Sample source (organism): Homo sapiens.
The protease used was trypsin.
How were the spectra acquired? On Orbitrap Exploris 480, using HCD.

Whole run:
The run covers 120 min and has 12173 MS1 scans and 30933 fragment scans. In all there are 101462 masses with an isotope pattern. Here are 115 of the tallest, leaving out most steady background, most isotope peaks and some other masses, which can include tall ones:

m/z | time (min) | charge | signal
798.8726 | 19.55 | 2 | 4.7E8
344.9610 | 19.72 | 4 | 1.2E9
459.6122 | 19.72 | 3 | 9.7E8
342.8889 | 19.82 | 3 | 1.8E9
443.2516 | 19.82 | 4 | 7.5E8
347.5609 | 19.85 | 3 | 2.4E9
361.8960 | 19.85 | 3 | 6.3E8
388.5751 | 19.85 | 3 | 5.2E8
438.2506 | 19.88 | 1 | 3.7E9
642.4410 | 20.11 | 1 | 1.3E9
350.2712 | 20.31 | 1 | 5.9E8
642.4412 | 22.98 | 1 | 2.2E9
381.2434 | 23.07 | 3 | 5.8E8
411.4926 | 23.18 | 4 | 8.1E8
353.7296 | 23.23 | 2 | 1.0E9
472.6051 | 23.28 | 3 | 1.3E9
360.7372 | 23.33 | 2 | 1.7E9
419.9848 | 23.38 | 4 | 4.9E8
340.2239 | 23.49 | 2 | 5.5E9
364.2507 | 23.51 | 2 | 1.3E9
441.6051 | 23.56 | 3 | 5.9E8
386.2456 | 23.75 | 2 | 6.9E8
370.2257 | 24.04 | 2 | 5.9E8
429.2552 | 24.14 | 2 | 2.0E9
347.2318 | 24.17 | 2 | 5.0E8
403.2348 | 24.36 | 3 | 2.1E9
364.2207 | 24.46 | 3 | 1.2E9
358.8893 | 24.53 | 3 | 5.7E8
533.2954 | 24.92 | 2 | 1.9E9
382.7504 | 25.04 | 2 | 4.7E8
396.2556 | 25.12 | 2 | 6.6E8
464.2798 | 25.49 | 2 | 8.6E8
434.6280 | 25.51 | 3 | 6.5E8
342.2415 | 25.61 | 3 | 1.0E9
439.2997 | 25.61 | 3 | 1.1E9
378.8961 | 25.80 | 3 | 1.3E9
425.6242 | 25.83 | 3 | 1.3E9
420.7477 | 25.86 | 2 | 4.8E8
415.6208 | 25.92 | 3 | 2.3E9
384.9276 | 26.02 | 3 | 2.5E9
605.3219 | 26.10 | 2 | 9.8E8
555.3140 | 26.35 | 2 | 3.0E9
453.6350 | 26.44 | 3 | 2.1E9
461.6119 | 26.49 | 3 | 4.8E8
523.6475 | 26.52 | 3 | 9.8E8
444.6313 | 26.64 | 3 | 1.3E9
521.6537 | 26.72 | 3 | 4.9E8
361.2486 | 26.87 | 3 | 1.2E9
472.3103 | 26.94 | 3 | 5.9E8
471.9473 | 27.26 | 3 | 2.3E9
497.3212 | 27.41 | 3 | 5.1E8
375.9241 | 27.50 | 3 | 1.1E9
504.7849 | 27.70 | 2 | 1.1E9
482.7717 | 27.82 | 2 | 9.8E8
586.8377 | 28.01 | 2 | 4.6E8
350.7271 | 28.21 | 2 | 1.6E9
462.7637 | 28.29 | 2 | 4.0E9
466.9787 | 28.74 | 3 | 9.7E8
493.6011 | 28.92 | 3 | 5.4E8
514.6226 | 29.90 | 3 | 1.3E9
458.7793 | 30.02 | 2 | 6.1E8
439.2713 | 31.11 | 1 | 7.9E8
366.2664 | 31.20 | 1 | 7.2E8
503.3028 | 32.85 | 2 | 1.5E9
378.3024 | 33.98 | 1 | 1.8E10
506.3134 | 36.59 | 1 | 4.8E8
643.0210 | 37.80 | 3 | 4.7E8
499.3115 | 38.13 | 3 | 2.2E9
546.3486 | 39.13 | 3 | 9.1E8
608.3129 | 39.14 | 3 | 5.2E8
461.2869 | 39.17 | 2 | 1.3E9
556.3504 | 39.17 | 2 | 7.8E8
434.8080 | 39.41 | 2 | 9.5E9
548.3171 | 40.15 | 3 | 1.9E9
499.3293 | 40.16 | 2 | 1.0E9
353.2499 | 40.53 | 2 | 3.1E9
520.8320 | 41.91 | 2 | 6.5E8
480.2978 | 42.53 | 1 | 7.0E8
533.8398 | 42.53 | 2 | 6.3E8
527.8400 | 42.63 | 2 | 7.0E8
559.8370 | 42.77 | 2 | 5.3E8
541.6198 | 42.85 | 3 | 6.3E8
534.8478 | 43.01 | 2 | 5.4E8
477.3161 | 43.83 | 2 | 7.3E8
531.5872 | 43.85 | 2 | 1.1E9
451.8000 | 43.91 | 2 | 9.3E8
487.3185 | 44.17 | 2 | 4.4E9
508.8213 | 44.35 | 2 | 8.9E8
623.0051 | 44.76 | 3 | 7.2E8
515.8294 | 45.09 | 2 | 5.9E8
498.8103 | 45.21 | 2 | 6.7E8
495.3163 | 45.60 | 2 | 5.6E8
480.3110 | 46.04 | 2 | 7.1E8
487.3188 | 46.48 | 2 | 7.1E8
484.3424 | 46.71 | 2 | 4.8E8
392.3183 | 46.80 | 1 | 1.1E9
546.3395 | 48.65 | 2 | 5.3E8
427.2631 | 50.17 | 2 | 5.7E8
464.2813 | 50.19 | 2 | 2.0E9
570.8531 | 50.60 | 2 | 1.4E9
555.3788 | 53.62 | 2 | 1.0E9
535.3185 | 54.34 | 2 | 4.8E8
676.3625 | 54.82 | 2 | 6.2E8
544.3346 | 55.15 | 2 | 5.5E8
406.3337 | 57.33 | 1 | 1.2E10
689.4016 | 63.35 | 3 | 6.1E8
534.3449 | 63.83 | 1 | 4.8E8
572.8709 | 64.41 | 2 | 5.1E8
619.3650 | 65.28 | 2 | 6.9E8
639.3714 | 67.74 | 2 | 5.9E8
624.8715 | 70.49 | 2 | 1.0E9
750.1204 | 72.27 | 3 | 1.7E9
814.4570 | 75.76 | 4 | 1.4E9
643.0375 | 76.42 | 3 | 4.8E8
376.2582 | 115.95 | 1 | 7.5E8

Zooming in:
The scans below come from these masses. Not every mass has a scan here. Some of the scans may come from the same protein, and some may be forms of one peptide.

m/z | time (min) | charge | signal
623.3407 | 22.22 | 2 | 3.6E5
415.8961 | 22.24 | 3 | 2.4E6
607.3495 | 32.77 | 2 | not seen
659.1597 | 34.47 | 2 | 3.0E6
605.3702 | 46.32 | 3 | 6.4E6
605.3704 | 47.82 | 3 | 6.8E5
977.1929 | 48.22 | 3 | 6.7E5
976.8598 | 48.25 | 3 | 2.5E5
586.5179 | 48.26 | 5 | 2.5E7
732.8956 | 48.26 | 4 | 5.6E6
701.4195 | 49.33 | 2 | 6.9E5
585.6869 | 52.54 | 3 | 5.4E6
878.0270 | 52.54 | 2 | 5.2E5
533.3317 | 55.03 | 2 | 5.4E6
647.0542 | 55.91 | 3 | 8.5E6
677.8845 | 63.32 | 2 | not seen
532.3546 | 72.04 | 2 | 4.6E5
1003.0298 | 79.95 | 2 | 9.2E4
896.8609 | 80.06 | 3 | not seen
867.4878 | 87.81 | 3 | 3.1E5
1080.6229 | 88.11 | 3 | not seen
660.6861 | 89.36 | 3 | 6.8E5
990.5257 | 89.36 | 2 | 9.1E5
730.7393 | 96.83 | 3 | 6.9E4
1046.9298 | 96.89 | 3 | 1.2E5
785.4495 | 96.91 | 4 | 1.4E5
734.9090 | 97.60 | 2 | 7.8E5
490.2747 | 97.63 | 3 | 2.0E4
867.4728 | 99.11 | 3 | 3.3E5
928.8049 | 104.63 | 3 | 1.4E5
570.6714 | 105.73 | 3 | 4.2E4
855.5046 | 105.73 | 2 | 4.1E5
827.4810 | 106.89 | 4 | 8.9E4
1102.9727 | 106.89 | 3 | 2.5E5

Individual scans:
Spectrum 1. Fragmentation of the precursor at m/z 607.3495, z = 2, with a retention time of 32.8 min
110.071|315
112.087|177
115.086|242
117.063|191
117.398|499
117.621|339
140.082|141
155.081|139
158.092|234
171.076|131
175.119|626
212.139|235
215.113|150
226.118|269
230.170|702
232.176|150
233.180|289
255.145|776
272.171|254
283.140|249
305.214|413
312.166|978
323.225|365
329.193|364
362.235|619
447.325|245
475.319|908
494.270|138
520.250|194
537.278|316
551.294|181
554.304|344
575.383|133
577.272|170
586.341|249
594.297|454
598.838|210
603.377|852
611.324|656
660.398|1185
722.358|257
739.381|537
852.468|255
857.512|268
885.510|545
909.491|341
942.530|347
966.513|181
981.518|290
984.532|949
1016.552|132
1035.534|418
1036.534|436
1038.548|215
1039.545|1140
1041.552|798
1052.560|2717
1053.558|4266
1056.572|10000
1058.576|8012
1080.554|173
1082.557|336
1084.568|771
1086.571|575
Proposed sequence: [+304.2071]-GIQGPQGPR
Posterior probability: 99%
Competing matches: none
Protein: Collagen alpha-1(II) chain (COL2A1, P02458)
Peak identities:
m/z 112.087: Imm-R-NH3
m/z 158.092: y1-NH3
m/z 175.119: y1
m/z 255.145: y2-NH3
m/z 272.171: y2
m/z 283.140: internal-QGP
m/z 305.214: intact tag
m/z 312.166: y3-NH3
m/z 329.193: y3
m/z 362.235: b1
m/z 447.325: a2
m/z 475.319: b2
m/z 537.278: y5-NH3
m/z 554.304: y5
m/z 575.383: a3
m/z 594.297: y6-NH3
m/z 598.838: prec-NH3(2+)
m/z 603.377: b3
m/z 611.324: y6
m/z 660.398: b4
m/z 722.358: y7-NH3
m/z 739.381: y7
m/z 852.468: y8
m/z 857.512: a6
m/z 885.510: b6
m/z 942.530: b7

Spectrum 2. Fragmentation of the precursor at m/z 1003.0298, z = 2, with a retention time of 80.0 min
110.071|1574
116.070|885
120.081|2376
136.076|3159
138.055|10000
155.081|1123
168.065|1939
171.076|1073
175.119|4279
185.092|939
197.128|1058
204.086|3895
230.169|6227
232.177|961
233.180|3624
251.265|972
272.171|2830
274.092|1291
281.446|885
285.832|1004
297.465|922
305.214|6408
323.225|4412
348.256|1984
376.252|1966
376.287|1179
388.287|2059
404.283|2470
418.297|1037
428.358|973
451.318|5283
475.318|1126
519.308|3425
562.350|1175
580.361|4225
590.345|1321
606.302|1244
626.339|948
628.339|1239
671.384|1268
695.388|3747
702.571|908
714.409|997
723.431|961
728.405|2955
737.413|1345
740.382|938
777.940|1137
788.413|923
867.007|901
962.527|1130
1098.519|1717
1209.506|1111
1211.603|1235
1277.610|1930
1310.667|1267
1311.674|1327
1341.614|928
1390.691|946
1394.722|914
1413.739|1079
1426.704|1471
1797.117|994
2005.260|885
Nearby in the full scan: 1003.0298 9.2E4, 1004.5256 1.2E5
Proposed sequence: [+304.2071]-VDAFC[+57.0215]GGSIVN[+0.9840]EK[+304.2071]
Posterior probability: 90%
Competing matches: none
Protein: Coagulation factor IX (F9, P00740)
Peak identities:
m/z 120.081: Imm-F
m/z 305.214: intact tag
m/z 376.287: a1
m/z 404.283: b1
m/z 451.318: y1
m/z 519.308: b2
m/z 562.350: a3
m/z 580.361: y2
m/z 590.345: b3
m/z 695.388: y3
m/z 737.413: b4
m/z 1098.519: b8
m/z 1211.603: b9
m/z 1310.667: b10
m/z 1311.674: b10 iso1

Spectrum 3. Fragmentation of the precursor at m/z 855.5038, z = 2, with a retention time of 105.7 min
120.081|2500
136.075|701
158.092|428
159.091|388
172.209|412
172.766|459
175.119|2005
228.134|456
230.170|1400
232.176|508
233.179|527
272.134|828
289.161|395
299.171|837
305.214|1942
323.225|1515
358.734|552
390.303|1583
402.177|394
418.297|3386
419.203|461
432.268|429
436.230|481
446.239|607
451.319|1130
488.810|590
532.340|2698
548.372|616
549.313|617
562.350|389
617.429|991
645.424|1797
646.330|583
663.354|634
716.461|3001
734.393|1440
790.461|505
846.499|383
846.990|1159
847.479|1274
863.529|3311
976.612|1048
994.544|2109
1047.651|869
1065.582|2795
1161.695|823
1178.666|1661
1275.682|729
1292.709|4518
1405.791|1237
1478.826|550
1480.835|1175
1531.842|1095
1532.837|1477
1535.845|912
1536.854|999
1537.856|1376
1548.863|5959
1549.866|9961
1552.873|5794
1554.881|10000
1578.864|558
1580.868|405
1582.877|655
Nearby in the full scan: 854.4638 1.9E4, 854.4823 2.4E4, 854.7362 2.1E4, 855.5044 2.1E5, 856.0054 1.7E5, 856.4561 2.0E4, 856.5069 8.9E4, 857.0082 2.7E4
Proposed sequence: [+304.2071]-LNLAFIANLFNR
Posterior probability: 99%
Competing matches: none
Protein: Plastin-2 (LCP1, P13796)
Peak identities:
m/z 120.081: Imm-F
m/z 158.092: y1-NH3
m/z 175.119: y1
m/z 228.134: internal-NL
m/z 272.134: y2-NH3
m/z 289.161: y2
m/z 299.171: internal-NLA
m/z 305.214: intact tag
m/z 390.303: a1
m/z 418.297: b1
m/z 419.203: y3-NH3
m/z 436.230: y3
m/z 446.239: internal-NLAF
m/z 532.340: b2
m/z 549.313: y4
m/z 617.429: a3
m/z 645.424: b3
m/z 646.330: y5-NH3
m/z 663.354: y5
m/z 716.461: b4
m/z 734.393: y6
m/z 846.499: prec-H2O(2+)
m/z 846.990: prec-NH3(2+)
m/z 847.479: y7
m/z 863.529: b5
m/z 976.612: b6
m/z 994.544: y8
m/z 1047.651: b7
m/z 1065.582: y9
m/z 1161.695: b8
m/z 1178.666: y10
m/z 1275.682: y11-NH3
m/z 1292.709: y11

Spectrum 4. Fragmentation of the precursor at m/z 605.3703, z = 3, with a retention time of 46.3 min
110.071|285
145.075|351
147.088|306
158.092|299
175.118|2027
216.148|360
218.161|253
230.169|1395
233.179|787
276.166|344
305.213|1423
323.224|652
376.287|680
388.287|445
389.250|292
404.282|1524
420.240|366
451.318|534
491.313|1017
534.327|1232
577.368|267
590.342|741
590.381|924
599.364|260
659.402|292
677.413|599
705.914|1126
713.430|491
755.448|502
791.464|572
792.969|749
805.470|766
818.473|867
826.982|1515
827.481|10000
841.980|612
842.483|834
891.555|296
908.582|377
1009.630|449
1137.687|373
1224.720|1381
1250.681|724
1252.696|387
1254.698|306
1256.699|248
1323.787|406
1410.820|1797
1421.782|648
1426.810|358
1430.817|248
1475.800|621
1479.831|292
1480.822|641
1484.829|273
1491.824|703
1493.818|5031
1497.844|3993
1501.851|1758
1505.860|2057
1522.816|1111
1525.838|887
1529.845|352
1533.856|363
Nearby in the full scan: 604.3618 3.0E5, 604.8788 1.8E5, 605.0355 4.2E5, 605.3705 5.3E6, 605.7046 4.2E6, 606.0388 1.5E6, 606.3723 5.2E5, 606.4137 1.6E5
Proposed sequence: [+304.2071]-VSVSQTSK[+304.2071]LTR
Posterior probability: 99%
Competing matches: none
Protein: Coagulation factor IX (F9, P00740)
Peak identities:
m/z 158.092: y1-NH3
m/z 175.118: y1
m/z 276.166: y2
m/z 305.213: intact tag
m/z 376.287: a1
m/z 389.250: y3
m/z 404.282: b1
m/z 491.313: b2
m/z 590.381: b3
m/z 599.364: prec-H2O(3+)
m/z 659.402: b4-H2O
m/z 677.413: b4
m/z 705.914: y10(2+)
m/z 713.430: b8(2+)
m/z 805.470: b5
m/z 891.555: y5-NH3
m/z 908.582: y5
m/z 1009.630: y6
m/z 1137.687: y7
m/z 1224.720: y8
m/z 1323.787: y9
m/z 1410.820: y10

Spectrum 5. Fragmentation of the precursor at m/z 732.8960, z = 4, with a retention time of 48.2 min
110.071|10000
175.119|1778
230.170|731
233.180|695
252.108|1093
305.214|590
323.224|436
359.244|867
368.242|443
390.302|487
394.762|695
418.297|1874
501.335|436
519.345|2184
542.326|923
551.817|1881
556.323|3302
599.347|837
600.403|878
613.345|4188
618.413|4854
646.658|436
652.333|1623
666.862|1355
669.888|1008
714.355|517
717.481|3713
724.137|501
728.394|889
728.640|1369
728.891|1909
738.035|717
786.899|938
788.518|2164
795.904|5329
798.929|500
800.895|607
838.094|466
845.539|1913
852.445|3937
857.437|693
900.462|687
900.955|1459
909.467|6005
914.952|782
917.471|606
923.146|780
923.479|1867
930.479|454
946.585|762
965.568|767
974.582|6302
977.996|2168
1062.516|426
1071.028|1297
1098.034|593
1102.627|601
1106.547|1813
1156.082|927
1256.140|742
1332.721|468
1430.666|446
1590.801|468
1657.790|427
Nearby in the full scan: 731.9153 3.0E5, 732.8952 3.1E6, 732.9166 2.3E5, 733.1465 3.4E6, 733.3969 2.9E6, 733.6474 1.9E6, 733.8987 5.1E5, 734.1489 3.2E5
Proposed sequence: [+304.2071]-ITVVAGEHNIEETEHTEQK[+304.2071]R
Posterior probability: 99%
Competing matches: none
Protein: Coagulation factor IX (F9, P00740)
Peak identities:
m/z 110.071: Imm-H
m/z 175.119: y1
m/z 252.108: internal-HN
m/z 305.214: intact tag
m/z 368.242: y3(2+)
m/z 390.302: a1
m/z 418.297: b1
m/z 501.335: b2-H2O
m/z 519.345: b2
m/z 551.817: y6(2+)
m/z 556.323: b8(2+)
m/z 600.403: b3-H2O
m/z 613.345: b9(2+)
m/z 618.413: b3
m/z 652.333: y13(3+)
m/z 666.862: y8(2+)
m/z 669.888: b10(2+)
m/z 714.355: y15(3+)
m/z 717.481: b4
m/z 728.394: prec-H2O(4+)
m/z 728.640: prec-NH3(4+)
m/z 728.891: prec-NH3(4+) iso1
m/z 738.035: y16(3+)
m/z 786.899: y10-H2O(2+)
m/z 788.518: b5
m/z 795.904: y10(2+)
m/z 798.929: b12(2+)
m/z 845.539: b6
m/z 852.445: y11(2+)
m/z 900.462: y12-H2O(2+)
m/z 900.955: y12-NH3(2+)
m/z 909.467: y12(2+)
m/z 946.585: a7
m/z 965.568: y5
m/z 974.582: b7
m/z 977.996: y13(2+)
m/z 1062.516: y15-NH3(2+)
m/z 1071.028: y15(2+)
m/z 1098.034: y16-NH3(2+)
m/z 1102.627: y6
m/z 1106.547: y16(2+)
m/z 1156.082: y17(2+)
m/z 1256.140: y19(2+)
m/z 1332.721: y8
m/z 1590.801: y10

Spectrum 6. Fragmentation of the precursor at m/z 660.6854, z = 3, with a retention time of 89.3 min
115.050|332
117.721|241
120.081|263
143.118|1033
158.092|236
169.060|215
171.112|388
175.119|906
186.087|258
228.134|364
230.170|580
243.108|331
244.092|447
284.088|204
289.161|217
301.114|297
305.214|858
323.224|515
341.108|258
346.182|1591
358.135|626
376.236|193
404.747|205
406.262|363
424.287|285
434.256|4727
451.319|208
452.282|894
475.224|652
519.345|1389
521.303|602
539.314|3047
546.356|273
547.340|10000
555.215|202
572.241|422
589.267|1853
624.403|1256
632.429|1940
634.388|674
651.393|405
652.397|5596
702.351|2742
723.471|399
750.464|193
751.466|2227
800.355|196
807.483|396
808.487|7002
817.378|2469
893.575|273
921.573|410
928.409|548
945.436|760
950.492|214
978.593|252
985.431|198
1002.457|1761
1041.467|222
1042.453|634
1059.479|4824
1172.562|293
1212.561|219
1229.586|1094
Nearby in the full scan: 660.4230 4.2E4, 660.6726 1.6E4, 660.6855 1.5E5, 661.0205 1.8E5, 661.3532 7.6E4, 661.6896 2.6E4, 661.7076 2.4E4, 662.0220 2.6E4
Proposed sequence: [+304.2071]-FSLVGIGGQDLNEGNR
Posterior probability: 99%
Competing matches: none
Protein: Plastin-2 (LCP1, P13796)
Peak identities:
m/z 115.050: internal-GG
m/z 120.081: Imm-F
m/z 143.118: internal-GI-CO
m/z 158.092: y1-NH3
m/z 171.112: internal-GI
m/z 175.119: y1
m/z 186.087: internal-GQ
m/z 228.134: internal-LN
m/z 243.108: internal-GGQ
m/z 244.092: internal-QD
m/z 289.161: y2
m/z 301.114: internal-GQD
m/z 305.214: intact tag
m/z 346.182: y3
m/z 358.135: internal-GGQD
m/z 424.287: a1
m/z 452.282: b1
m/z 475.224: y4
m/z 521.303: b2-H2O
m/z 539.314: b2
m/z 572.241: y5-NH3
m/z 589.267: y5
m/z 624.403: a3
m/z 634.388: b3-H2O
m/z 652.397: b3
m/z 702.351: y6
m/z 723.471: a4
m/z 751.466: b4
m/z 800.355: y7-NH3
m/z 808.487: b5
m/z 817.378: y7
m/z 893.575: a6
m/z 921.573: b6
m/z 928.409: y8-NH3
m/z 945.436: y8
m/z 978.593: b7
m/z 985.431: y9-NH3
m/z 1002.457: y9
m/z 1041.467: y10-H2O
m/z 1042.453: y10-NH3
m/z 1059.479: y10
m/z 1172.562: y11
m/z 1212.561: y12-NH3
m/z 1229.586: y12

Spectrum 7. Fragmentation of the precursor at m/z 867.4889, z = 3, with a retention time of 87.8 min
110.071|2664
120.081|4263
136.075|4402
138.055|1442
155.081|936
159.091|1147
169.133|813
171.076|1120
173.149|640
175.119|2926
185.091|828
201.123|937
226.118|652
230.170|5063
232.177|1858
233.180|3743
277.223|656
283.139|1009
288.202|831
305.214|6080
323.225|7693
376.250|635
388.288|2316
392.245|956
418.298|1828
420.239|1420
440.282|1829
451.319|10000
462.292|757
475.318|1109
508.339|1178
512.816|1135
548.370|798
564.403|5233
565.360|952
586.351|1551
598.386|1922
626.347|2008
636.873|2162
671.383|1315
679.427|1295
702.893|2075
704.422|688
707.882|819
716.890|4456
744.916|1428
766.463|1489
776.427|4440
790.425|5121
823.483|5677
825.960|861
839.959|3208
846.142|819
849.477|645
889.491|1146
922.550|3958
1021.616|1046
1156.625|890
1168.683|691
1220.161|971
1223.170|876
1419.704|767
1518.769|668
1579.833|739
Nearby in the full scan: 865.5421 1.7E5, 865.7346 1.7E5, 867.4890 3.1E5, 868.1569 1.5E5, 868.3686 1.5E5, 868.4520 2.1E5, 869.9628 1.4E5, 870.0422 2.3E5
Proposed sequence: [+304.2071]-DK[+304.2071]ATFTC[+57.0215]FVVGSDLK[+304.2071]
Posterior probability: 99%
Competing matches: none
Protein: Immunoglobulin delta heavy chain (P0DOX3) (or a close relative)
Peak identities:
m/z 120.081: Imm-F
m/z 305.214: intact tag
m/z 392.245: a1
m/z 420.239: b1
m/z 451.319: y1
m/z 462.292: b3(2+)
m/z 512.816: b4(2+)
m/z 564.403: y2
m/z 586.351: b5(2+)
m/z 636.873: b6(2+)
m/z 679.427: y3
m/z 707.882: b7-H2O(2+)
m/z 716.890: b7(2+)
m/z 766.463: y4
m/z 790.425: b8(2+)
m/z 823.483: y5
m/z 839.959: b9(2+)
m/z 889.491: b10(2+)
m/z 922.550: y6
m/z 1021.616: y7
m/z 1168.683: y8
m/z 1579.833: b8

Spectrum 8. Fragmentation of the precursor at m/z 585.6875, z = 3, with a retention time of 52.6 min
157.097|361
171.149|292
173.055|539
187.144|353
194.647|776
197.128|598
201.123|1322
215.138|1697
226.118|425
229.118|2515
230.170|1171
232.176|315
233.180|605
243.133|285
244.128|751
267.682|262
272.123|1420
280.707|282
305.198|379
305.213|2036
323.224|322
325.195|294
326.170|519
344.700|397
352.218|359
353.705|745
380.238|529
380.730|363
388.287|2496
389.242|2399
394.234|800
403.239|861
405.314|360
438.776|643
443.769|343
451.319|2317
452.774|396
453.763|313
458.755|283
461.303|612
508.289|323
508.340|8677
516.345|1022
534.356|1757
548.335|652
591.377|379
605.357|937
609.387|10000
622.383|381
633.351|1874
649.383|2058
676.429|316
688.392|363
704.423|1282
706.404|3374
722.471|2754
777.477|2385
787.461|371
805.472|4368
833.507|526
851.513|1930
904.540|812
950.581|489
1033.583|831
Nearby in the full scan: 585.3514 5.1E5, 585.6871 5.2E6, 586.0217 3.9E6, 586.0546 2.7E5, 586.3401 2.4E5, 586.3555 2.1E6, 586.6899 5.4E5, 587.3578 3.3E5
Proposed sequence: TK[+304.2071]DGVVEITGK[+304.2071]
Posterior probability: 99%
Competing matches: none
Protein: Heat shock protein beta-1 (HSPB1, P04792)
Peak identities:
m/z 157.097: internal-GV
m/z 173.055: internal-DG
m/z 187.144: internal-IT-CO
m/z 197.128: internal-IT-H2O
m/z 201.123: internal-VE-CO
m/z 215.138: internal-IT
m/z 229.118: internal-VE
m/z 243.133: internal-EI
m/z 267.682: b2(2+)
m/z 272.123: internal-DGV
m/z 305.198: y3(2+)
m/z 305.213: intact tag
m/z 325.195: b3(2+)
m/z 344.700: b4-H2O(2+)
m/z 353.705: b4(2+)
m/z 394.234: b5-H2O(2+)
m/z 403.239: b5(2+)
m/z 443.769: b6-H2O(2+)
m/z 451.319: y1
m/z 452.774: b6(2+)
m/z 508.289: b7-H2O(2+)
m/z 508.340: y2
m/z 516.345: b2-H2O
m/z 534.356: b2
m/z 548.335: internal-K[+304.2071]D
m/z 591.377: y3-H2O
m/z 605.357: internal-K[+304.2071]DG
m/z 609.387: y3
m/z 649.383: b3
m/z 688.392: b4-H2O
m/z 704.423: internal-K[+304.2071]DGV
m/z 706.404: b4
m/z 722.471: y4
m/z 777.477: a5
m/z 787.461: b5-H2O
m/z 805.472: b5
m/z 833.507: y5-H2O
m/z 851.513: y5
m/z 904.540: b6
m/z 950.581: y6
m/z 1033.583: b7

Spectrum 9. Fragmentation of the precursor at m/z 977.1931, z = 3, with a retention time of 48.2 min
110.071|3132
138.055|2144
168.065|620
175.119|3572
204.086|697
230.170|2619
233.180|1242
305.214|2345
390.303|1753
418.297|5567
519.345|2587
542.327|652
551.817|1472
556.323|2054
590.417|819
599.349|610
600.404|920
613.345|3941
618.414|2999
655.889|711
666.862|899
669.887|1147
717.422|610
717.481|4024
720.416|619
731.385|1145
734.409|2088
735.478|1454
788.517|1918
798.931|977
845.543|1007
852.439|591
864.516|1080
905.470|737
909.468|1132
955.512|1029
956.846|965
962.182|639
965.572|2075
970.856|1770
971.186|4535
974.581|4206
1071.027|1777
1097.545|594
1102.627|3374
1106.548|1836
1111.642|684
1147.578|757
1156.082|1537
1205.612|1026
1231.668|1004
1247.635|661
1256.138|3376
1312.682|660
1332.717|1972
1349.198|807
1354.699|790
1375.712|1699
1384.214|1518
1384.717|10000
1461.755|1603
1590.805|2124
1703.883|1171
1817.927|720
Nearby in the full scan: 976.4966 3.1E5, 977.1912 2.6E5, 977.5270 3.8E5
Proposed sequence: [+304.2071]-ITVVAGEHNIEETEHTEQK[+304.2071]R picked at isotope +1
Posterior probability: 99%
Competing matches: none
Protein: Coagulation factor IX (F9, P00740)
Peak identities:
m/z 110.071: Imm-H
m/z 175.119: y1
m/z 305.214: intact tag
m/z 390.303: a1
m/z 418.297: b1
m/z 519.345: b2
m/z 551.817: y6(2+)
m/z 556.323: b8(2+)
m/z 590.417: a3
m/z 600.404: b3-H2O
m/z 613.345: b9(2+)
m/z 618.414: b3
m/z 666.862: y8(2+)
m/z 669.887: b10(2+)
m/z 717.481: b4
m/z 731.385: y9(2+)
m/z 734.409: b11(2+)
m/z 735.478: y3
m/z 788.517: b5
m/z 798.931: b12(2+)
m/z 845.543: b6
m/z 852.439: y11(2+)
m/z 864.516: y4
m/z 909.468: y12(2+)
m/z 965.572: y5
m/z 970.856: prec-H2O(3+)
m/z 971.186: prec-NH3(3+)
m/z 974.581: b7
m/z 1071.027: y15(2+)
m/z 1097.545: b17(2+)
m/z 1102.627: y6
m/z 1106.548: y16(2+)
m/z 1111.642: b8
m/z 1147.578: y17-NH3(2+)
m/z 1156.082: y17(2+)
m/z 1205.612: y18(2+)
m/z 1231.668: y7
m/z 1247.635: y19-NH3(2+)
m/z 1256.138: y19(2+)
m/z 1332.717: y8
m/z 1461.755: y9
m/z 1590.805: y10
m/z 1703.883: y11
m/z 1817.927: y12

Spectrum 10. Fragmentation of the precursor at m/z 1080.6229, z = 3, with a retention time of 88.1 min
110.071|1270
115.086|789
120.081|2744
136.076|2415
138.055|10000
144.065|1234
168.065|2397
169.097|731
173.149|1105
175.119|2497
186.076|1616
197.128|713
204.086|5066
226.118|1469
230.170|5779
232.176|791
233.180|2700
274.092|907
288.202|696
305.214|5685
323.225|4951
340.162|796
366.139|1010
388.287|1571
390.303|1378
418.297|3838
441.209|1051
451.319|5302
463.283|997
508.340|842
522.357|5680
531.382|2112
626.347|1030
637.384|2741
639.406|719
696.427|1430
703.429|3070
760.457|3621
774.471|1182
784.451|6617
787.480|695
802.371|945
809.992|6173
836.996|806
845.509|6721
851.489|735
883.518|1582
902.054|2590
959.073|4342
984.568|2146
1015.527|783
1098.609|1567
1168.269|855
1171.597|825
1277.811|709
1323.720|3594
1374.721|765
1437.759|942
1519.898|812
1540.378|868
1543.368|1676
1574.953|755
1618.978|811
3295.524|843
Proposed sequence: [+304.2071]-LIGDAAK[+304.2071]NQVALNPQNTVFDAK[+304.2071]
Posterior probability: 99%
Competing matches: none
Protein: Heat shock 70 kDa protein 1A (HSPA1A, P0DMV8)
Peak identities:
m/z 120.081: Imm-F
m/z 226.118: internal-PQ
m/z 305.214: intact tag
m/z 340.162: internal-NPQ
m/z 390.303: a1
m/z 418.297: b1
m/z 441.209: internal-PQNT
m/z 451.319: y1
m/z 522.357: y2
m/z 531.382: b2
m/z 637.384: y3
m/z 639.406: b7(2+)
m/z 696.427: b8(2+)
m/z 703.429: b4
m/z 760.457: b9(2+)
m/z 774.471: b5
m/z 784.451: y4
m/z 809.992: b10(2+)
m/z 836.996: b11-NH3(2+)
m/z 845.509: b6
m/z 883.518: y5
m/z 902.054: b12(2+)
m/z 959.073: b13(2+)
m/z 984.568: y6
m/z 1098.609: y7
m/z 1277.811: b7
m/z 1323.720: y9
m/z 1437.759: y10
m/z 1519.898: b9
m/z 1618.978: b10

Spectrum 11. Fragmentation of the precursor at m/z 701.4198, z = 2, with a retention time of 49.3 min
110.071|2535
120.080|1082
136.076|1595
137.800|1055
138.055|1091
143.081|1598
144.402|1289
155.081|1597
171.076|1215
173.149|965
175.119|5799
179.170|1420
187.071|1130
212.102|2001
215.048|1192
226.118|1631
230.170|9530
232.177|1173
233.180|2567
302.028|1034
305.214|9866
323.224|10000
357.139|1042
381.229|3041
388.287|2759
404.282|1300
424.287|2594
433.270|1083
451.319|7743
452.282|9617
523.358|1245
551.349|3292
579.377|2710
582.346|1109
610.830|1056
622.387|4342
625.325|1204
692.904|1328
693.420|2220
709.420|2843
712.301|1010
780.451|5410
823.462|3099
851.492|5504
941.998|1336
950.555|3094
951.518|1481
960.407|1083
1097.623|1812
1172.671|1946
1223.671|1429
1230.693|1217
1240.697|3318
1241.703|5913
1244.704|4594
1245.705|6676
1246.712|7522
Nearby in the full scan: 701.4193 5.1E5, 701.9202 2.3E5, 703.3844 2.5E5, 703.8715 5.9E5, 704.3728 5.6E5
Proposed sequence: [+304.2071]-FVASNQK[+304.2071]
Posterior probability: 99%
Competing matches: none
Protein: Leukocyte surface antigen CD47 (CD47, Q08722)
Peak identities:
m/z 120.080: Imm-F
m/z 305.214: intact tag
m/z 424.287: a1
m/z 451.319: y1
m/z 452.282: b1
m/z 523.358: a2
m/z 551.349: b2
m/z 579.377: y2
m/z 622.387: b3
m/z 692.904: prec-NH3(2+)
m/z 693.420: y3
m/z 709.420: b4
m/z 780.451: y4
m/z 823.462: b5
m/z 851.492: y5
m/z 950.555: y6
m/z 951.518: b6

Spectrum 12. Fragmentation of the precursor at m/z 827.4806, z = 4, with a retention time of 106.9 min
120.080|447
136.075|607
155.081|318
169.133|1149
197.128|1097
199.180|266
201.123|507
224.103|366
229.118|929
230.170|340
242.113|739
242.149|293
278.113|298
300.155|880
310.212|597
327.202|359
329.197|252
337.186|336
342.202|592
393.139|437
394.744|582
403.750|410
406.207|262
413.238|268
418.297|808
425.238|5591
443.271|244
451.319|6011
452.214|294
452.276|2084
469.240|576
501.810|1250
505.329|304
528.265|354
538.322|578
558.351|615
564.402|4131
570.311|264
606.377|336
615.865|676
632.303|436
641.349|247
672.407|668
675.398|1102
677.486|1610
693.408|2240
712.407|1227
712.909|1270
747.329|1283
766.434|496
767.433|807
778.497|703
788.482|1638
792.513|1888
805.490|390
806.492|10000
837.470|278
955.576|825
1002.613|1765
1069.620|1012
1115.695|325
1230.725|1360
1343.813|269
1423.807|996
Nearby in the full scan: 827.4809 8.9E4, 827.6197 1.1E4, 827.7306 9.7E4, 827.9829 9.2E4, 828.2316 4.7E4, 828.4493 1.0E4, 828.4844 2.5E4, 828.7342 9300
Proposed sequence: [+304.2071]-ISTSLPVLDLIDAIQPGSINYDLLK[+304.2071]
Posterior probability: 99%
Competing matches: none
Protein: Plastin-2 (LCP1, P13796)
Peak identities:
m/z 136.075: Imm-Y
m/z 155.081: internal-PG
m/z 169.133: internal-PV-CO
m/z 197.128: internal-PV
m/z 201.123: internal-SL
m/z 224.103: internal-PGS-H2O
m/z 229.118: internal-LD
m/z 242.113: internal-PGS
m/z 242.149: internal-IQ
m/z 278.113: internal-NY
m/z 300.155: internal-IDA
m/z 310.212: internal-LPV
m/z 342.202: internal-LDL
m/z 393.139: internal-NYD
m/z 413.238: internal-LIDA
m/z 418.297: b1
m/z 425.238: internal-PVLD
m/z 451.319: y1
m/z 469.240: internal-PGSIN
m/z 505.329: b2
m/z 538.322: internal-PVLDL
m/z 564.402: y2
m/z 606.377: b3
m/z 632.303: internal-PGSINY
m/z 675.398: b4-H2O
m/z 677.486: y3
m/z 693.408: b4
m/z 712.407: y10(2+)
m/z 712.909: y10(2+) iso1
m/z 767.433: y11-H2O(2+)
m/z 778.497: a5
m/z 788.482: b5-H2O
m/z 792.513: y4
m/z 806.492: b5
m/z 955.576: y5
m/z 1002.613: b7
m/z 1069.620: y6
m/z 1115.695: b8
m/z 1230.725: b9
m/z 1343.813: b10
m/z 1423.807: y10

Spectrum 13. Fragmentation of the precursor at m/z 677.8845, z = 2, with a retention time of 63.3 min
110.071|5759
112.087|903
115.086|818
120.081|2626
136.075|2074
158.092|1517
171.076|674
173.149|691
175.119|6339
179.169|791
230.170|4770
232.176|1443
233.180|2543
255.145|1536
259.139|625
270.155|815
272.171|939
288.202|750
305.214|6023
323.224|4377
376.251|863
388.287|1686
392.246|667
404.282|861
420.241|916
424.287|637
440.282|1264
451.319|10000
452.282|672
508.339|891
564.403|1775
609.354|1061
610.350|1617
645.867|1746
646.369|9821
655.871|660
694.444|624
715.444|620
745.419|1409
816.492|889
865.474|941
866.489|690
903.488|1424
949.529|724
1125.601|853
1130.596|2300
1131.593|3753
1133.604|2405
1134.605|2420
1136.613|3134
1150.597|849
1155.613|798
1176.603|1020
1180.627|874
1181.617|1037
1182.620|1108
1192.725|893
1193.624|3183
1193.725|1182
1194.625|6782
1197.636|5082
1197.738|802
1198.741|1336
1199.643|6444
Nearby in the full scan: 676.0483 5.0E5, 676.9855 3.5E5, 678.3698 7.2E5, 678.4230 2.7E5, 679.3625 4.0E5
Proposed sequence: [+304.2071]-FGTPASLTTR
Posterior probability: 90%
Competing matches: none
Protein: FYN-binding protein 1 (FYB1, O15117)
Peak identities:
m/z 112.087: Imm-R-NH3
m/z 120.081: Imm-F
m/z 158.092: y1-NH3
m/z 175.119: y1
m/z 259.139: y2-NH3
m/z 305.214: intact tag
m/z 424.287: a1
m/z 452.282: b1
m/z 610.350: b3
m/z 745.419: y7
m/z 865.474: b6
m/z 903.488: y9

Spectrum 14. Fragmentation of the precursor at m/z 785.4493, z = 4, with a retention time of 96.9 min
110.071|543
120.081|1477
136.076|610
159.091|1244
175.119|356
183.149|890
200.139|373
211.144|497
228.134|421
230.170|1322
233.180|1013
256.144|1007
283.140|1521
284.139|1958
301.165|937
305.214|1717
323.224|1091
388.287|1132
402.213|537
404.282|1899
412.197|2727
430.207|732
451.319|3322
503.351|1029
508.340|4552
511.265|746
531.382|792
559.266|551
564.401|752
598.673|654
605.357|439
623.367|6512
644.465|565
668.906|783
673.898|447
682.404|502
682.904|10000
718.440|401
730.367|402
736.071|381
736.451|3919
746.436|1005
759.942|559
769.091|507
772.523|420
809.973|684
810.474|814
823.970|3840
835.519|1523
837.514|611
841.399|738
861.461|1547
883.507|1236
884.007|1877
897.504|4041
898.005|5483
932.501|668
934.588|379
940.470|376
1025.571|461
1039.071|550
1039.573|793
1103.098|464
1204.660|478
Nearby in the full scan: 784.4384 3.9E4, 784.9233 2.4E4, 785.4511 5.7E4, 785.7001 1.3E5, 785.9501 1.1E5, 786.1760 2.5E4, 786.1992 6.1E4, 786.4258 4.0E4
Proposed sequence: [+304.2071]-VVGGEDAK[+304.2071]PGQFPWQVVLN[+0.9840]GK[+304.2071]
Posterior probability: 99%
Competing matches: none
Protein: Coagulation factor IX (F9, P00740)
Peak identities:
m/z 120.081: Imm-F
m/z 159.091: Imm-W
m/z 200.139: internal-QV-CO
m/z 228.134: internal-QV
m/z 256.144: internal-PW-CO
m/z 283.140: internal-PGQ
m/z 284.139: internal-PW
m/z 305.214: intact tag
m/z 404.282: b1
m/z 412.197: internal-PWQ
m/z 430.207: internal-PGQF
m/z 451.319: y1
m/z 503.351: b2
m/z 508.340: y2
m/z 511.265: internal-PWQV
m/z 559.266: internal-QFPW
m/z 605.357: y3-H2O
m/z 623.367: y3
m/z 673.898: b8-H2O(2+)
m/z 682.904: b8(2+)
m/z 718.440: y4-H2O
m/z 736.451: y4
m/z 746.436: b5
m/z 759.942: b10(2+)
m/z 823.970: b11(2+)
m/z 835.519: y5
m/z 861.461: b6
m/z 897.504: b12(2+)
m/z 898.005: b12(2+) iso1
m/z 932.501: b7
m/z 934.588: y6
m/z 1039.071: b14(2+)
m/z 1039.573: b14(2+) iso1
m/z 1103.098: b15(2+)

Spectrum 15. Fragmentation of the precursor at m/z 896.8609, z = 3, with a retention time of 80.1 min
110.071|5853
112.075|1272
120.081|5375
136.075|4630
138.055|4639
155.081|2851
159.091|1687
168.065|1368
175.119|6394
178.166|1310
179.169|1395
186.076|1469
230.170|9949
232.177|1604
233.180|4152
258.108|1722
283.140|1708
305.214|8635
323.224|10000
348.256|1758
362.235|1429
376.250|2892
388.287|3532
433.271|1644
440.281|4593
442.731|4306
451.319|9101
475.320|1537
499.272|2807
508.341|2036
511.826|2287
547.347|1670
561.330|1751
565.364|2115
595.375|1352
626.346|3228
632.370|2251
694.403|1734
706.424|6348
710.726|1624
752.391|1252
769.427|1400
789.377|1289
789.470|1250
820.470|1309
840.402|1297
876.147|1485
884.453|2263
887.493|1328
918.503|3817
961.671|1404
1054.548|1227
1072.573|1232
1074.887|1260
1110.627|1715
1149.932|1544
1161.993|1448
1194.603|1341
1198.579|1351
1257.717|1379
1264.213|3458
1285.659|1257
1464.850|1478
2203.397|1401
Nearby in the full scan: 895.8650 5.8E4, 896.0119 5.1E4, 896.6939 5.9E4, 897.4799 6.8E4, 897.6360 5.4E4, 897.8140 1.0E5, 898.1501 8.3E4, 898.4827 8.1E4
Proposed sequence: [+304.2071]-QQAHDLLINK[+304.2071]PDGTFLLR picked at isotope +1
Posterior probability: 90%
Competing matches: none
Protein: Signal transducer and activator of transcription 5A (STAT5A, P42229) (or a close relative)
Peak identities:
m/z 110.071: Imm-H
m/z 120.081: Imm-F
m/z 175.119: y1
m/z 305.214: intact tag
m/z 433.271: b1
m/z 442.731: b5(2+)
m/z 499.272: b6(2+)
m/z 561.330: b2
m/z 632.370: b3
m/z 706.424: y6
m/z 769.427: b4
m/z 789.470: y11(2+)
m/z 884.453: b5
m/z 918.503: y8
m/z 1110.627: b7
m/z 1464.850: y10

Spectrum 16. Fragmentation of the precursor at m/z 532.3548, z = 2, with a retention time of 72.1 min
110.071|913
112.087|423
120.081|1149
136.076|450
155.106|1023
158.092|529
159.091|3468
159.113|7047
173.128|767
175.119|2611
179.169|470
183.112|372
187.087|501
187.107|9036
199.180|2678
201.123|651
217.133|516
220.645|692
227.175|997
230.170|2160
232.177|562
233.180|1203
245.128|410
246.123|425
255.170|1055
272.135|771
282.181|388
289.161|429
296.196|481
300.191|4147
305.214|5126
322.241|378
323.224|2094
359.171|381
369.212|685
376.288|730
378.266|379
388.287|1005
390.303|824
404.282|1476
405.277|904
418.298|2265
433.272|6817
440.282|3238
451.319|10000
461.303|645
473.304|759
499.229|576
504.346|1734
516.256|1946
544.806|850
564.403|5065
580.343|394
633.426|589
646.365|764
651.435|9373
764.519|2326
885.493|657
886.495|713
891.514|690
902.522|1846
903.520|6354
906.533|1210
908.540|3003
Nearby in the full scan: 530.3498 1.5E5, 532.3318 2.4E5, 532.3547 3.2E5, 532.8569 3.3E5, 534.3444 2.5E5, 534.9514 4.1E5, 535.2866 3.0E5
Proposed sequence: SVLISLK[+304.2071]
Posterior probability: 50%
Competing matches: SVIISIK[+304.2071], probability 50%
The I/L forms fit the peaks equally well.
Protein: Clathrin light chain A (CLTA, P09496) (or a close relative)
Peak identities (best match):
m/z 159.113: a2
m/z 187.107: b2
m/z 282.181: b3-H2O
m/z 300.191: b3
m/z 305.214: intact tag
m/z 451.319: y1
m/z 564.403: y2
m/z 633.426: y3-H2O
m/z 651.435: y3
m/z 764.519: y4

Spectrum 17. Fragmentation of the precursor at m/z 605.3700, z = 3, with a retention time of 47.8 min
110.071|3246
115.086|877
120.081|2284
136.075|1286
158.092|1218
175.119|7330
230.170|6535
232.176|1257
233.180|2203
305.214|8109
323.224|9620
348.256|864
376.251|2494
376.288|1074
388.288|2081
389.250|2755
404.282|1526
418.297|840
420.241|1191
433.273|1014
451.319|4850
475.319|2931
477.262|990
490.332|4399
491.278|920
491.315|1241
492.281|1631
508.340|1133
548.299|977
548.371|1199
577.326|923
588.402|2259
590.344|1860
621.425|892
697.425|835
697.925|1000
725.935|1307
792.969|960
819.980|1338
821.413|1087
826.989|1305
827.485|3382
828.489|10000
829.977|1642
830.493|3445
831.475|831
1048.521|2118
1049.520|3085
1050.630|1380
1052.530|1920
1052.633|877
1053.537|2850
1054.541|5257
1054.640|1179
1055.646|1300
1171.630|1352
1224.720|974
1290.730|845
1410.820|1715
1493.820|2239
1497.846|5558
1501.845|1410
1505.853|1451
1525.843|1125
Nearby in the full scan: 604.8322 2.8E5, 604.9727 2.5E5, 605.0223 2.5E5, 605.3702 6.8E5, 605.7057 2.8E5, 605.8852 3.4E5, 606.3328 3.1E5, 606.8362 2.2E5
Same precursor as scan 4, but 2 min later. Shared peaks include that scan's b1, b2, y1, y3, y8 and y10.
Proposed sequence: [+304.2071]-VSVSQTSK[+304.2071]LTR
Posterior probability: 90%
Competing matches: none
Protein: Coagulation factor IX (F9, P00740)
Peak identities:
m/z 158.092: y1-NH3
m/z 175.119: y1
m/z 305.214: intact tag
m/z 376.288: a1
m/z 389.250: y3
m/z 404.282: b1
m/z 491.315: b2
m/z 1224.720: y8
m/z 1410.820: y10

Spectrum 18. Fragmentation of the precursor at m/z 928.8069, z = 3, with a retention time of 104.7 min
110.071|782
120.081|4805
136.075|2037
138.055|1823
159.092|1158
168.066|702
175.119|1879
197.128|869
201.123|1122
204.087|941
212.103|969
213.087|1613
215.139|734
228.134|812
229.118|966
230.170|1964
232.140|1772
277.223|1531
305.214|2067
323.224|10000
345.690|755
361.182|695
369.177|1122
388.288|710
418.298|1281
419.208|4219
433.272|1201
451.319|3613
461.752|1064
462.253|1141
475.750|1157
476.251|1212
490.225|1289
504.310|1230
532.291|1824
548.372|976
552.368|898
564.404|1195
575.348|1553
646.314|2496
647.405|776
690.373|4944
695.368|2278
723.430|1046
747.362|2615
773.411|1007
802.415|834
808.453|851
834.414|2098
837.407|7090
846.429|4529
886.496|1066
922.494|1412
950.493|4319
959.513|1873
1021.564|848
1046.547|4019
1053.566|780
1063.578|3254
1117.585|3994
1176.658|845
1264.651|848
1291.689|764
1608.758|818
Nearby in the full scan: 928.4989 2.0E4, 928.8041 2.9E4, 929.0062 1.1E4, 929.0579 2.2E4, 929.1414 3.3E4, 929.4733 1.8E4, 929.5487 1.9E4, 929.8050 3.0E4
Proposed sequence: [+304.2071]-QAADM[+15.9949]ILLDDNFASIVTGVEEGR
Posterior probability: 99%
Competing matches: none
Protein: Sodium/potassium-transporting ATPase subunit alpha-1 (ATP1A1, P05023) (or a close relative)
Peak identities:
m/z 120.081: Imm-F
m/z 175.119: y1
m/z 201.123: internal-SI
m/z 229.118: internal-LD
m/z 232.140: y2
m/z 305.214: intact tag
m/z 361.182: y3
m/z 433.272: b1
m/z 490.225: y4
m/z 504.310: b2
m/z 575.348: b3
m/z 646.314: y6
m/z 690.373: b4
m/z 747.362: y7
m/z 773.411: b5-CH4SO
m/z 837.407: b5
m/z 846.429: y8
m/z 886.496: b6-CH4SO
m/z 922.494: a6
m/z 950.493: b6
m/z 959.513: y9
m/z 1046.547: y10
m/z 1063.578: b7
m/z 1117.585: y11
m/z 1176.658: b8
m/z 1264.651: y12
m/z 1291.689: b9
m/z 1608.758: y15

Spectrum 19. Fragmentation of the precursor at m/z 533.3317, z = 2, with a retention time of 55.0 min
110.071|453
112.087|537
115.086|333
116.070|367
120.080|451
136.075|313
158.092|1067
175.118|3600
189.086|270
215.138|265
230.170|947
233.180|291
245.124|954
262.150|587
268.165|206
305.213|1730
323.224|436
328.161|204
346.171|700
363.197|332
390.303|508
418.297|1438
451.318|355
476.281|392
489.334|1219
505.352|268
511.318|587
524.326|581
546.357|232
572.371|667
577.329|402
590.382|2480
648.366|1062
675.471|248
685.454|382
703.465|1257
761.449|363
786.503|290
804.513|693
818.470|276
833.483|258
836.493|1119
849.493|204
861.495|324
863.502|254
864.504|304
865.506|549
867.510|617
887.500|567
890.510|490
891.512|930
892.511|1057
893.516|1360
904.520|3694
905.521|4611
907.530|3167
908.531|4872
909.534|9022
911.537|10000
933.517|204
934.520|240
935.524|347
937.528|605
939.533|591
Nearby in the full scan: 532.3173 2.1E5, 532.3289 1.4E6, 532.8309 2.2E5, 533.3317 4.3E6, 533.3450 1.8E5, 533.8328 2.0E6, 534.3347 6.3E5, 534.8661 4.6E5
Proposed sequence: [+304.2071]-LATLTSR
Posterior probability: 99%
Competing matches: none
Protein: Protein phosphatase 1 regulatory subunit 12B (PPP1R12B, O60237)
Peak identities:
m/z 112.087: Imm-R-NH3
m/z 158.092: y1-NH3
m/z 175.118: y1
m/z 245.124: y2-NH3
m/z 262.150: y2
m/z 305.213: intact tag
m/z 346.171: y3-NH3
m/z 363.197: y3
m/z 390.303: a1
m/z 418.297: b1
m/z 476.281: y4
m/z 489.334: b2
m/z 524.326: prec-H2O(2+)
m/z 572.371: b3-H2O
m/z 577.329: y5
m/z 590.382: b3
m/z 648.366: y6
m/z 675.471: a4
m/z 685.454: b4-H2O
m/z 703.465: b4
m/z 786.503: b5-H2O
m/z 804.513: b5

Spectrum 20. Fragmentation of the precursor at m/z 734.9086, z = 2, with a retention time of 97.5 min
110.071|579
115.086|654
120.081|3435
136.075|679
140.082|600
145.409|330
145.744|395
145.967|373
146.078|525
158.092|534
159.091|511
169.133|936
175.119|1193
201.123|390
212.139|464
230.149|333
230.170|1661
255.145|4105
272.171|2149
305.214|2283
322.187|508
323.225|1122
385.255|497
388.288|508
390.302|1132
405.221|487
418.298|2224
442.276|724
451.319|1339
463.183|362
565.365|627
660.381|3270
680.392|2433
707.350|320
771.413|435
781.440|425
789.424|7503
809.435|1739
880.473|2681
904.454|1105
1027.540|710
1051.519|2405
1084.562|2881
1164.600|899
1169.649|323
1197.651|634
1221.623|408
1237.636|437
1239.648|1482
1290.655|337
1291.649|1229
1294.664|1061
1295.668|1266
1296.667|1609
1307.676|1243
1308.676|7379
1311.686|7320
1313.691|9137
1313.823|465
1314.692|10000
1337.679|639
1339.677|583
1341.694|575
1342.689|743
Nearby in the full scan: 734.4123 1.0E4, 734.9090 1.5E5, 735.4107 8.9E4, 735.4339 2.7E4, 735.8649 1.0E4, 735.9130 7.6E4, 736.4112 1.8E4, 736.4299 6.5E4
Proposed sequence: [+304.2071]-LFDQ[+0.9840]AFGLPR
Posterior probability: 99%
Competing matches: none
Protein: Heat shock protein beta-1 (HSPB1, P04792)
Peak identities:
m/z 120.081: Imm-F
m/z 158.092: y1-NH3
m/z 175.119: y1
m/z 255.145: y2-NH3
m/z 272.171: y2
m/z 305.214: intact tag
m/z 385.255: y3
m/z 390.302: a1
m/z 418.298: b1
m/z 442.276: y4
m/z 463.183: internal-FDQ[+0.9840]A
m/z 565.365: b2
m/z 660.381: y6
m/z 680.392: b3
m/z 781.440: a4
m/z 789.424: y7
m/z 809.435: b4
m/z 880.473: b5
m/z 904.454: y8
m/z 1027.540: b6
m/z 1051.519: y9
m/z 1084.562: b7
m/z 1169.649: a8
m/z 1197.651: b8

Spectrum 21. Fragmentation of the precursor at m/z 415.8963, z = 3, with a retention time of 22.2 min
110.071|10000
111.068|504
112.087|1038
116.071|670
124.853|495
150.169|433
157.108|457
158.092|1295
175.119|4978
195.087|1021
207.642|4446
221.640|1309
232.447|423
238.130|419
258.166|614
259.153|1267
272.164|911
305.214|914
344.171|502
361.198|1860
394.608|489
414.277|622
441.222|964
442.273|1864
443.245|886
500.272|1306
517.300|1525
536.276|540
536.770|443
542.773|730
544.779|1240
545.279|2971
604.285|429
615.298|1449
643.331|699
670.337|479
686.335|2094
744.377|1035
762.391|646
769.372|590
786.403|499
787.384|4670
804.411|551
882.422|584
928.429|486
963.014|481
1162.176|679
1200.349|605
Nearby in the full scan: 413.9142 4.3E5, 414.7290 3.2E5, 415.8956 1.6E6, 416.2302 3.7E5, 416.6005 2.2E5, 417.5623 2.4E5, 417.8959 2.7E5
Proposed sequence: [+304.2071]-HTADRWR
Posterior probability: 95%
Competing matches: none
Protein: Heat shock protein beta-1 (HSPB1, P04792)
Peak identities:
m/z 110.071: Imm-H
m/z 112.087: Imm-R-NH3
m/z 157.108: y1-H2O
m/z 158.092: y1-NH3
m/z 175.119: y1
m/z 221.640: b1(2+)
m/z 259.153: y3(2+)
m/z 272.164: b2(2+)
m/z 305.214: intact tag
m/z 344.171: y2-NH3
m/z 361.198: y2
m/z 414.277: a1
m/z 442.273: b1
m/z 443.245: b5(2+)
m/z 500.272: y3-NH3
m/z 517.300: y3
m/z 615.298: y4-NH3
m/z 686.335: y5-NH3
m/z 786.403: y6-H2O
m/z 787.384: y6-NH3
m/z 804.411: y6

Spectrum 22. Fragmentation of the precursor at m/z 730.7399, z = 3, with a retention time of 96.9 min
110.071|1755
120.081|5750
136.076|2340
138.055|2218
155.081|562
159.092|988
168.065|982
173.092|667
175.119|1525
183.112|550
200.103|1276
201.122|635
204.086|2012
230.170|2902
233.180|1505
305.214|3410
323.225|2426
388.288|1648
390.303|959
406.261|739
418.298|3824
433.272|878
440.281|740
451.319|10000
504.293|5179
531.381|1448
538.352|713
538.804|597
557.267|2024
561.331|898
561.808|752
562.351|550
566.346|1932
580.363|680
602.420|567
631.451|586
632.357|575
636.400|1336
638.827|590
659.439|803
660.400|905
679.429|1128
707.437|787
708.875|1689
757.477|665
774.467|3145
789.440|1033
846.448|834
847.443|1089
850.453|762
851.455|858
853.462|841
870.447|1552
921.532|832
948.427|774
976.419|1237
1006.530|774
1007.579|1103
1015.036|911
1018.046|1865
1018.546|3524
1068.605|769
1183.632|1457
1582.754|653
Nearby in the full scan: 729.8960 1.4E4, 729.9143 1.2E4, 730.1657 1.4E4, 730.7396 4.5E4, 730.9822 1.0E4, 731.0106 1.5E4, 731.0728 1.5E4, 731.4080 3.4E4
Proposed sequence: [+304.2071]-LLQDFFN[+0.9840]GRDLN[+0.9840]K[+304.2071]
Posterior probability: 99%
Competing matches: none
Protein: Heat shock 70 kDa protein 1A (HSPA1A, P0DMV8)
Peak identities:
m/z 120.081: Imm-F
m/z 305.214: intact tag
m/z 390.303: a1
m/z 418.298: b1
m/z 451.319: y1
m/z 504.293: y6(2+)
m/z 531.381: b2
m/z 561.808: y7(2+)
m/z 566.346: y2
m/z 631.451: a3
m/z 659.439: b3
m/z 679.429: y3
m/z 708.875: y9(2+)
m/z 774.467: b4
m/z 870.447: b12(2+)
m/z 921.532: b5
m/z 1007.579: y6
m/z 1068.605: b6
m/z 1183.632: b7

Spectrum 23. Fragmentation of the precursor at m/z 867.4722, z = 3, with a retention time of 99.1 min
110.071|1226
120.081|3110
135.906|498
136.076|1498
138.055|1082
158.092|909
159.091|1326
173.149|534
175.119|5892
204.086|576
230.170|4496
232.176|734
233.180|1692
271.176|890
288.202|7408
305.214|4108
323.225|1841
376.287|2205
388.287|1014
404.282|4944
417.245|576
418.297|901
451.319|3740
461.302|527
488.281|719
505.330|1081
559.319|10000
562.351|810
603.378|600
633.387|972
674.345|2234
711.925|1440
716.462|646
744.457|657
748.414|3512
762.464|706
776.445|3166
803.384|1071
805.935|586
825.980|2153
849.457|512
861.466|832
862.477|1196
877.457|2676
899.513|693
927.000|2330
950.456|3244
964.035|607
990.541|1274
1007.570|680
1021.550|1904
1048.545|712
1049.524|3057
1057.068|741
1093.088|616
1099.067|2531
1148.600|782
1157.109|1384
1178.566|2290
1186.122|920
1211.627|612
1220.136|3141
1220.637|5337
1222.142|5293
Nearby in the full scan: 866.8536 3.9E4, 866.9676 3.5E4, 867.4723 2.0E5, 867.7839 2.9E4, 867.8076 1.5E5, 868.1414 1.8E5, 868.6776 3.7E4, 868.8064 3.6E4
Proposed sequence: [+304.2071]-VTQDELK[+304.2071]EVFEDAAEIR
Posterior probability: 99%
Competing matches: none
Protein: Nucleolin (NCL, P19338)
Peak identities:
m/z 120.081: Imm-F
m/z 158.092: y1-NH3
m/z 175.119: y1
m/z 271.176: y2-NH3
m/z 288.202: y2
m/z 305.214: intact tag
m/z 376.287: a1
m/z 404.282: b1
m/z 417.245: y3
m/z 488.281: y4
m/z 505.330: b2
m/z 559.319: y5
m/z 562.351: internal-K[+304.2071]E
m/z 633.387: b3
m/z 674.345: y6
m/z 711.925: b7(2+)
m/z 748.414: b4
m/z 776.445: b8(2+)
m/z 803.384: y7
m/z 805.935: y11(2+)
m/z 825.980: b9(2+)
m/z 849.457: a5
m/z 861.466: prec-H2O(3+)
m/z 862.477: y12(2+)
m/z 877.457: b5
m/z 899.513: b10(2+)
m/z 927.000: y13(2+)
m/z 950.456: y8
m/z 964.035: b11(2+)
m/z 990.541: b6
m/z 1021.550: b12(2+)
m/z 1048.545: y15(2+)
m/z 1049.524: y9
m/z 1057.068: b13(2+)
m/z 1099.067: y16(2+)
m/z 1148.600: b15-NH3(2+)
m/z 1157.109: b15(2+)
m/z 1178.566: y10

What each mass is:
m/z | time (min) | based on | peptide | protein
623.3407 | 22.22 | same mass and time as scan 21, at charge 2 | [+304.2071]-HTADRWR | HSPB1
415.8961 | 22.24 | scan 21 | [+304.2071]-HTADRWR | HSPB1
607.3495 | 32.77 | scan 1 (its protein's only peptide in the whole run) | [+304.2071]-GIQGPQGPR | COL2A1 (rests on one peptide)
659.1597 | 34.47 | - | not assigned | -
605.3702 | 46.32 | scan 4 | [+304.2071]-VSVSQTSK[+304.2071]LTR | F9
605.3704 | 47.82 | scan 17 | [+304.2071]-VSVSQTSK[+304.2071]LTR | F9
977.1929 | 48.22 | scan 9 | [+304.2071]-ITVVAGEHNIEETEHTEQK[+304.2071]R picked at isotope +1 | F9
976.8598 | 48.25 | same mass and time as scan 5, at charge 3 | [+304.2071]-ITVVAGEHNIEETEHTEQK[+304.2071]R | F9
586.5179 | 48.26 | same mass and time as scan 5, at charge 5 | [+304.2071]-ITVVAGEHNIEETEHTEQK[+304.2071]R | F9
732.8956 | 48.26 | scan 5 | [+304.2071]-ITVVAGEHNIEETEHTEQK[+304.2071]R | F9
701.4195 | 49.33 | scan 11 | [+304.2071]-FVASNQK[+304.2071] | CD47
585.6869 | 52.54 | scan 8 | TK[+304.2071]DGVVEITGK[+304.2071] | HSPB1
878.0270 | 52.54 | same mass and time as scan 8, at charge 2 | TK[+304.2071]DGVVEITGK[+304.2071] | HSPB1
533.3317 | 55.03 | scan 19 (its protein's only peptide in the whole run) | [+304.2071]-LATLTSR | PPP1R12B (rests on one peptide)
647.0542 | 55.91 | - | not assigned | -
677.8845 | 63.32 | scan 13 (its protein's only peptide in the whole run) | [+304.2071]-FGTPASLTTR | FYB1 (rests on one peptide)
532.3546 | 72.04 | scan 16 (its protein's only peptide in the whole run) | SVLISLK[+304.2071] (I or L uncertain) | CLTA (or a close relative) (rests on one peptide)
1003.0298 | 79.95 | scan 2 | [+304.2071]-VDAFC[+57.0215]GGSIVN[+0.9840]EK[+304.2071] | F9
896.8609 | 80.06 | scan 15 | [+304.2071]-QQAHDLLINK[+304.2071]PDGTFLLR picked at isotope +1 | STAT5A (or a close relative)
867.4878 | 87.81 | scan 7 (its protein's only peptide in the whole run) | [+304.2071]-DK[+304.2071]ATFTC[+57.0215]FVVGSDLK[+304.2071] | Immunoglobulin delta heavy chain (P0DOX3) (or a close relative) (rests on one peptide)
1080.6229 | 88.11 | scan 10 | [+304.2071]-LIGDAAK[+304.2071]NQVALNPQNTVFDAK[+304.2071] | HSPA1A
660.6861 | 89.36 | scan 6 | [+304.2071]-FSLVGIGGQDLNEGNR | LCP1
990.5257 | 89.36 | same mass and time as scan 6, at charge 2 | [+304.2071]-FSLVGIGGQDLNEGNR | LCP1
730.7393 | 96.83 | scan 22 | [+304.2071]-LLQDFFN[+0.9840]GRDLN[+0.9840]K[+304.2071] | HSPA1A
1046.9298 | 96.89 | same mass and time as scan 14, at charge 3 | [+304.2071]-VVGGEDAK[+304.2071]PGQFPWQVVLN[+0.9840]GK[+304.2071] | F9
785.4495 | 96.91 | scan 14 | [+304.2071]-VVGGEDAK[+304.2071]PGQFPWQVVLN[+0.9840]GK[+304.2071] | F9
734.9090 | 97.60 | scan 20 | [+304.2071]-LFDQ[+0.9840]AFGLPR | HSPB1
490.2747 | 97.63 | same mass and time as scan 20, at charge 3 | [+304.2071]-LFDQ[+0.9840]AFGLPR | HSPB1
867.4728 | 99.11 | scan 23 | [+304.2071]-VTQDELK[+304.2071]EVFEDAAEIR | NCL
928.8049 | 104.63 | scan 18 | [+304.2071]-QAADM[+15.9949]ILLDDNFASIVTGVEEGR | ATP1A1 (or a close relative)
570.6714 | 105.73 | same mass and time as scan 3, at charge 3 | [+304.2071]-LNLAFIANLFNR | LCP1
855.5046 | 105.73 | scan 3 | [+304.2071]-LNLAFIANLFNR | LCP1
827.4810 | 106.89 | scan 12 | [+304.2071]-ISTSLPVLDLIDAIQPGSINYDLLK[+304.2071] | LCP1
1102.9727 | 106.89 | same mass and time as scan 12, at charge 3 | [+304.2071]-ISTSLPVLDLIDAIQPGSINYDLLK[+304.2071] | LCP1

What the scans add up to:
- Scans 2, 4, 5, 9, 14 and 17: 4 peptides of Coagulation factor IX (F9, P00740). These scans cover residues 181-191, 227-260 and 275-294 of its 461 residues.
- Scans 3, 6 and 12: 3 peptides of Plastin-2 (LCP1, P13796). These scans cover residues 362-373, 473-488 and 546-570 of its 627 residues.
- Scans 8, 20 and 21: 3 peptides of Heat shock protein beta-1 (HSPB1, P04792). These scans cover residues 28-37, 90-96 and 113-123 of its 205 residues.
- Scans 10 and 22: 2 peptides of Heat shock 70 kDa protein 1A (HSPA1A, P0DMV8). These scans cover residues 50-71 and 349-361 of its 641 residues.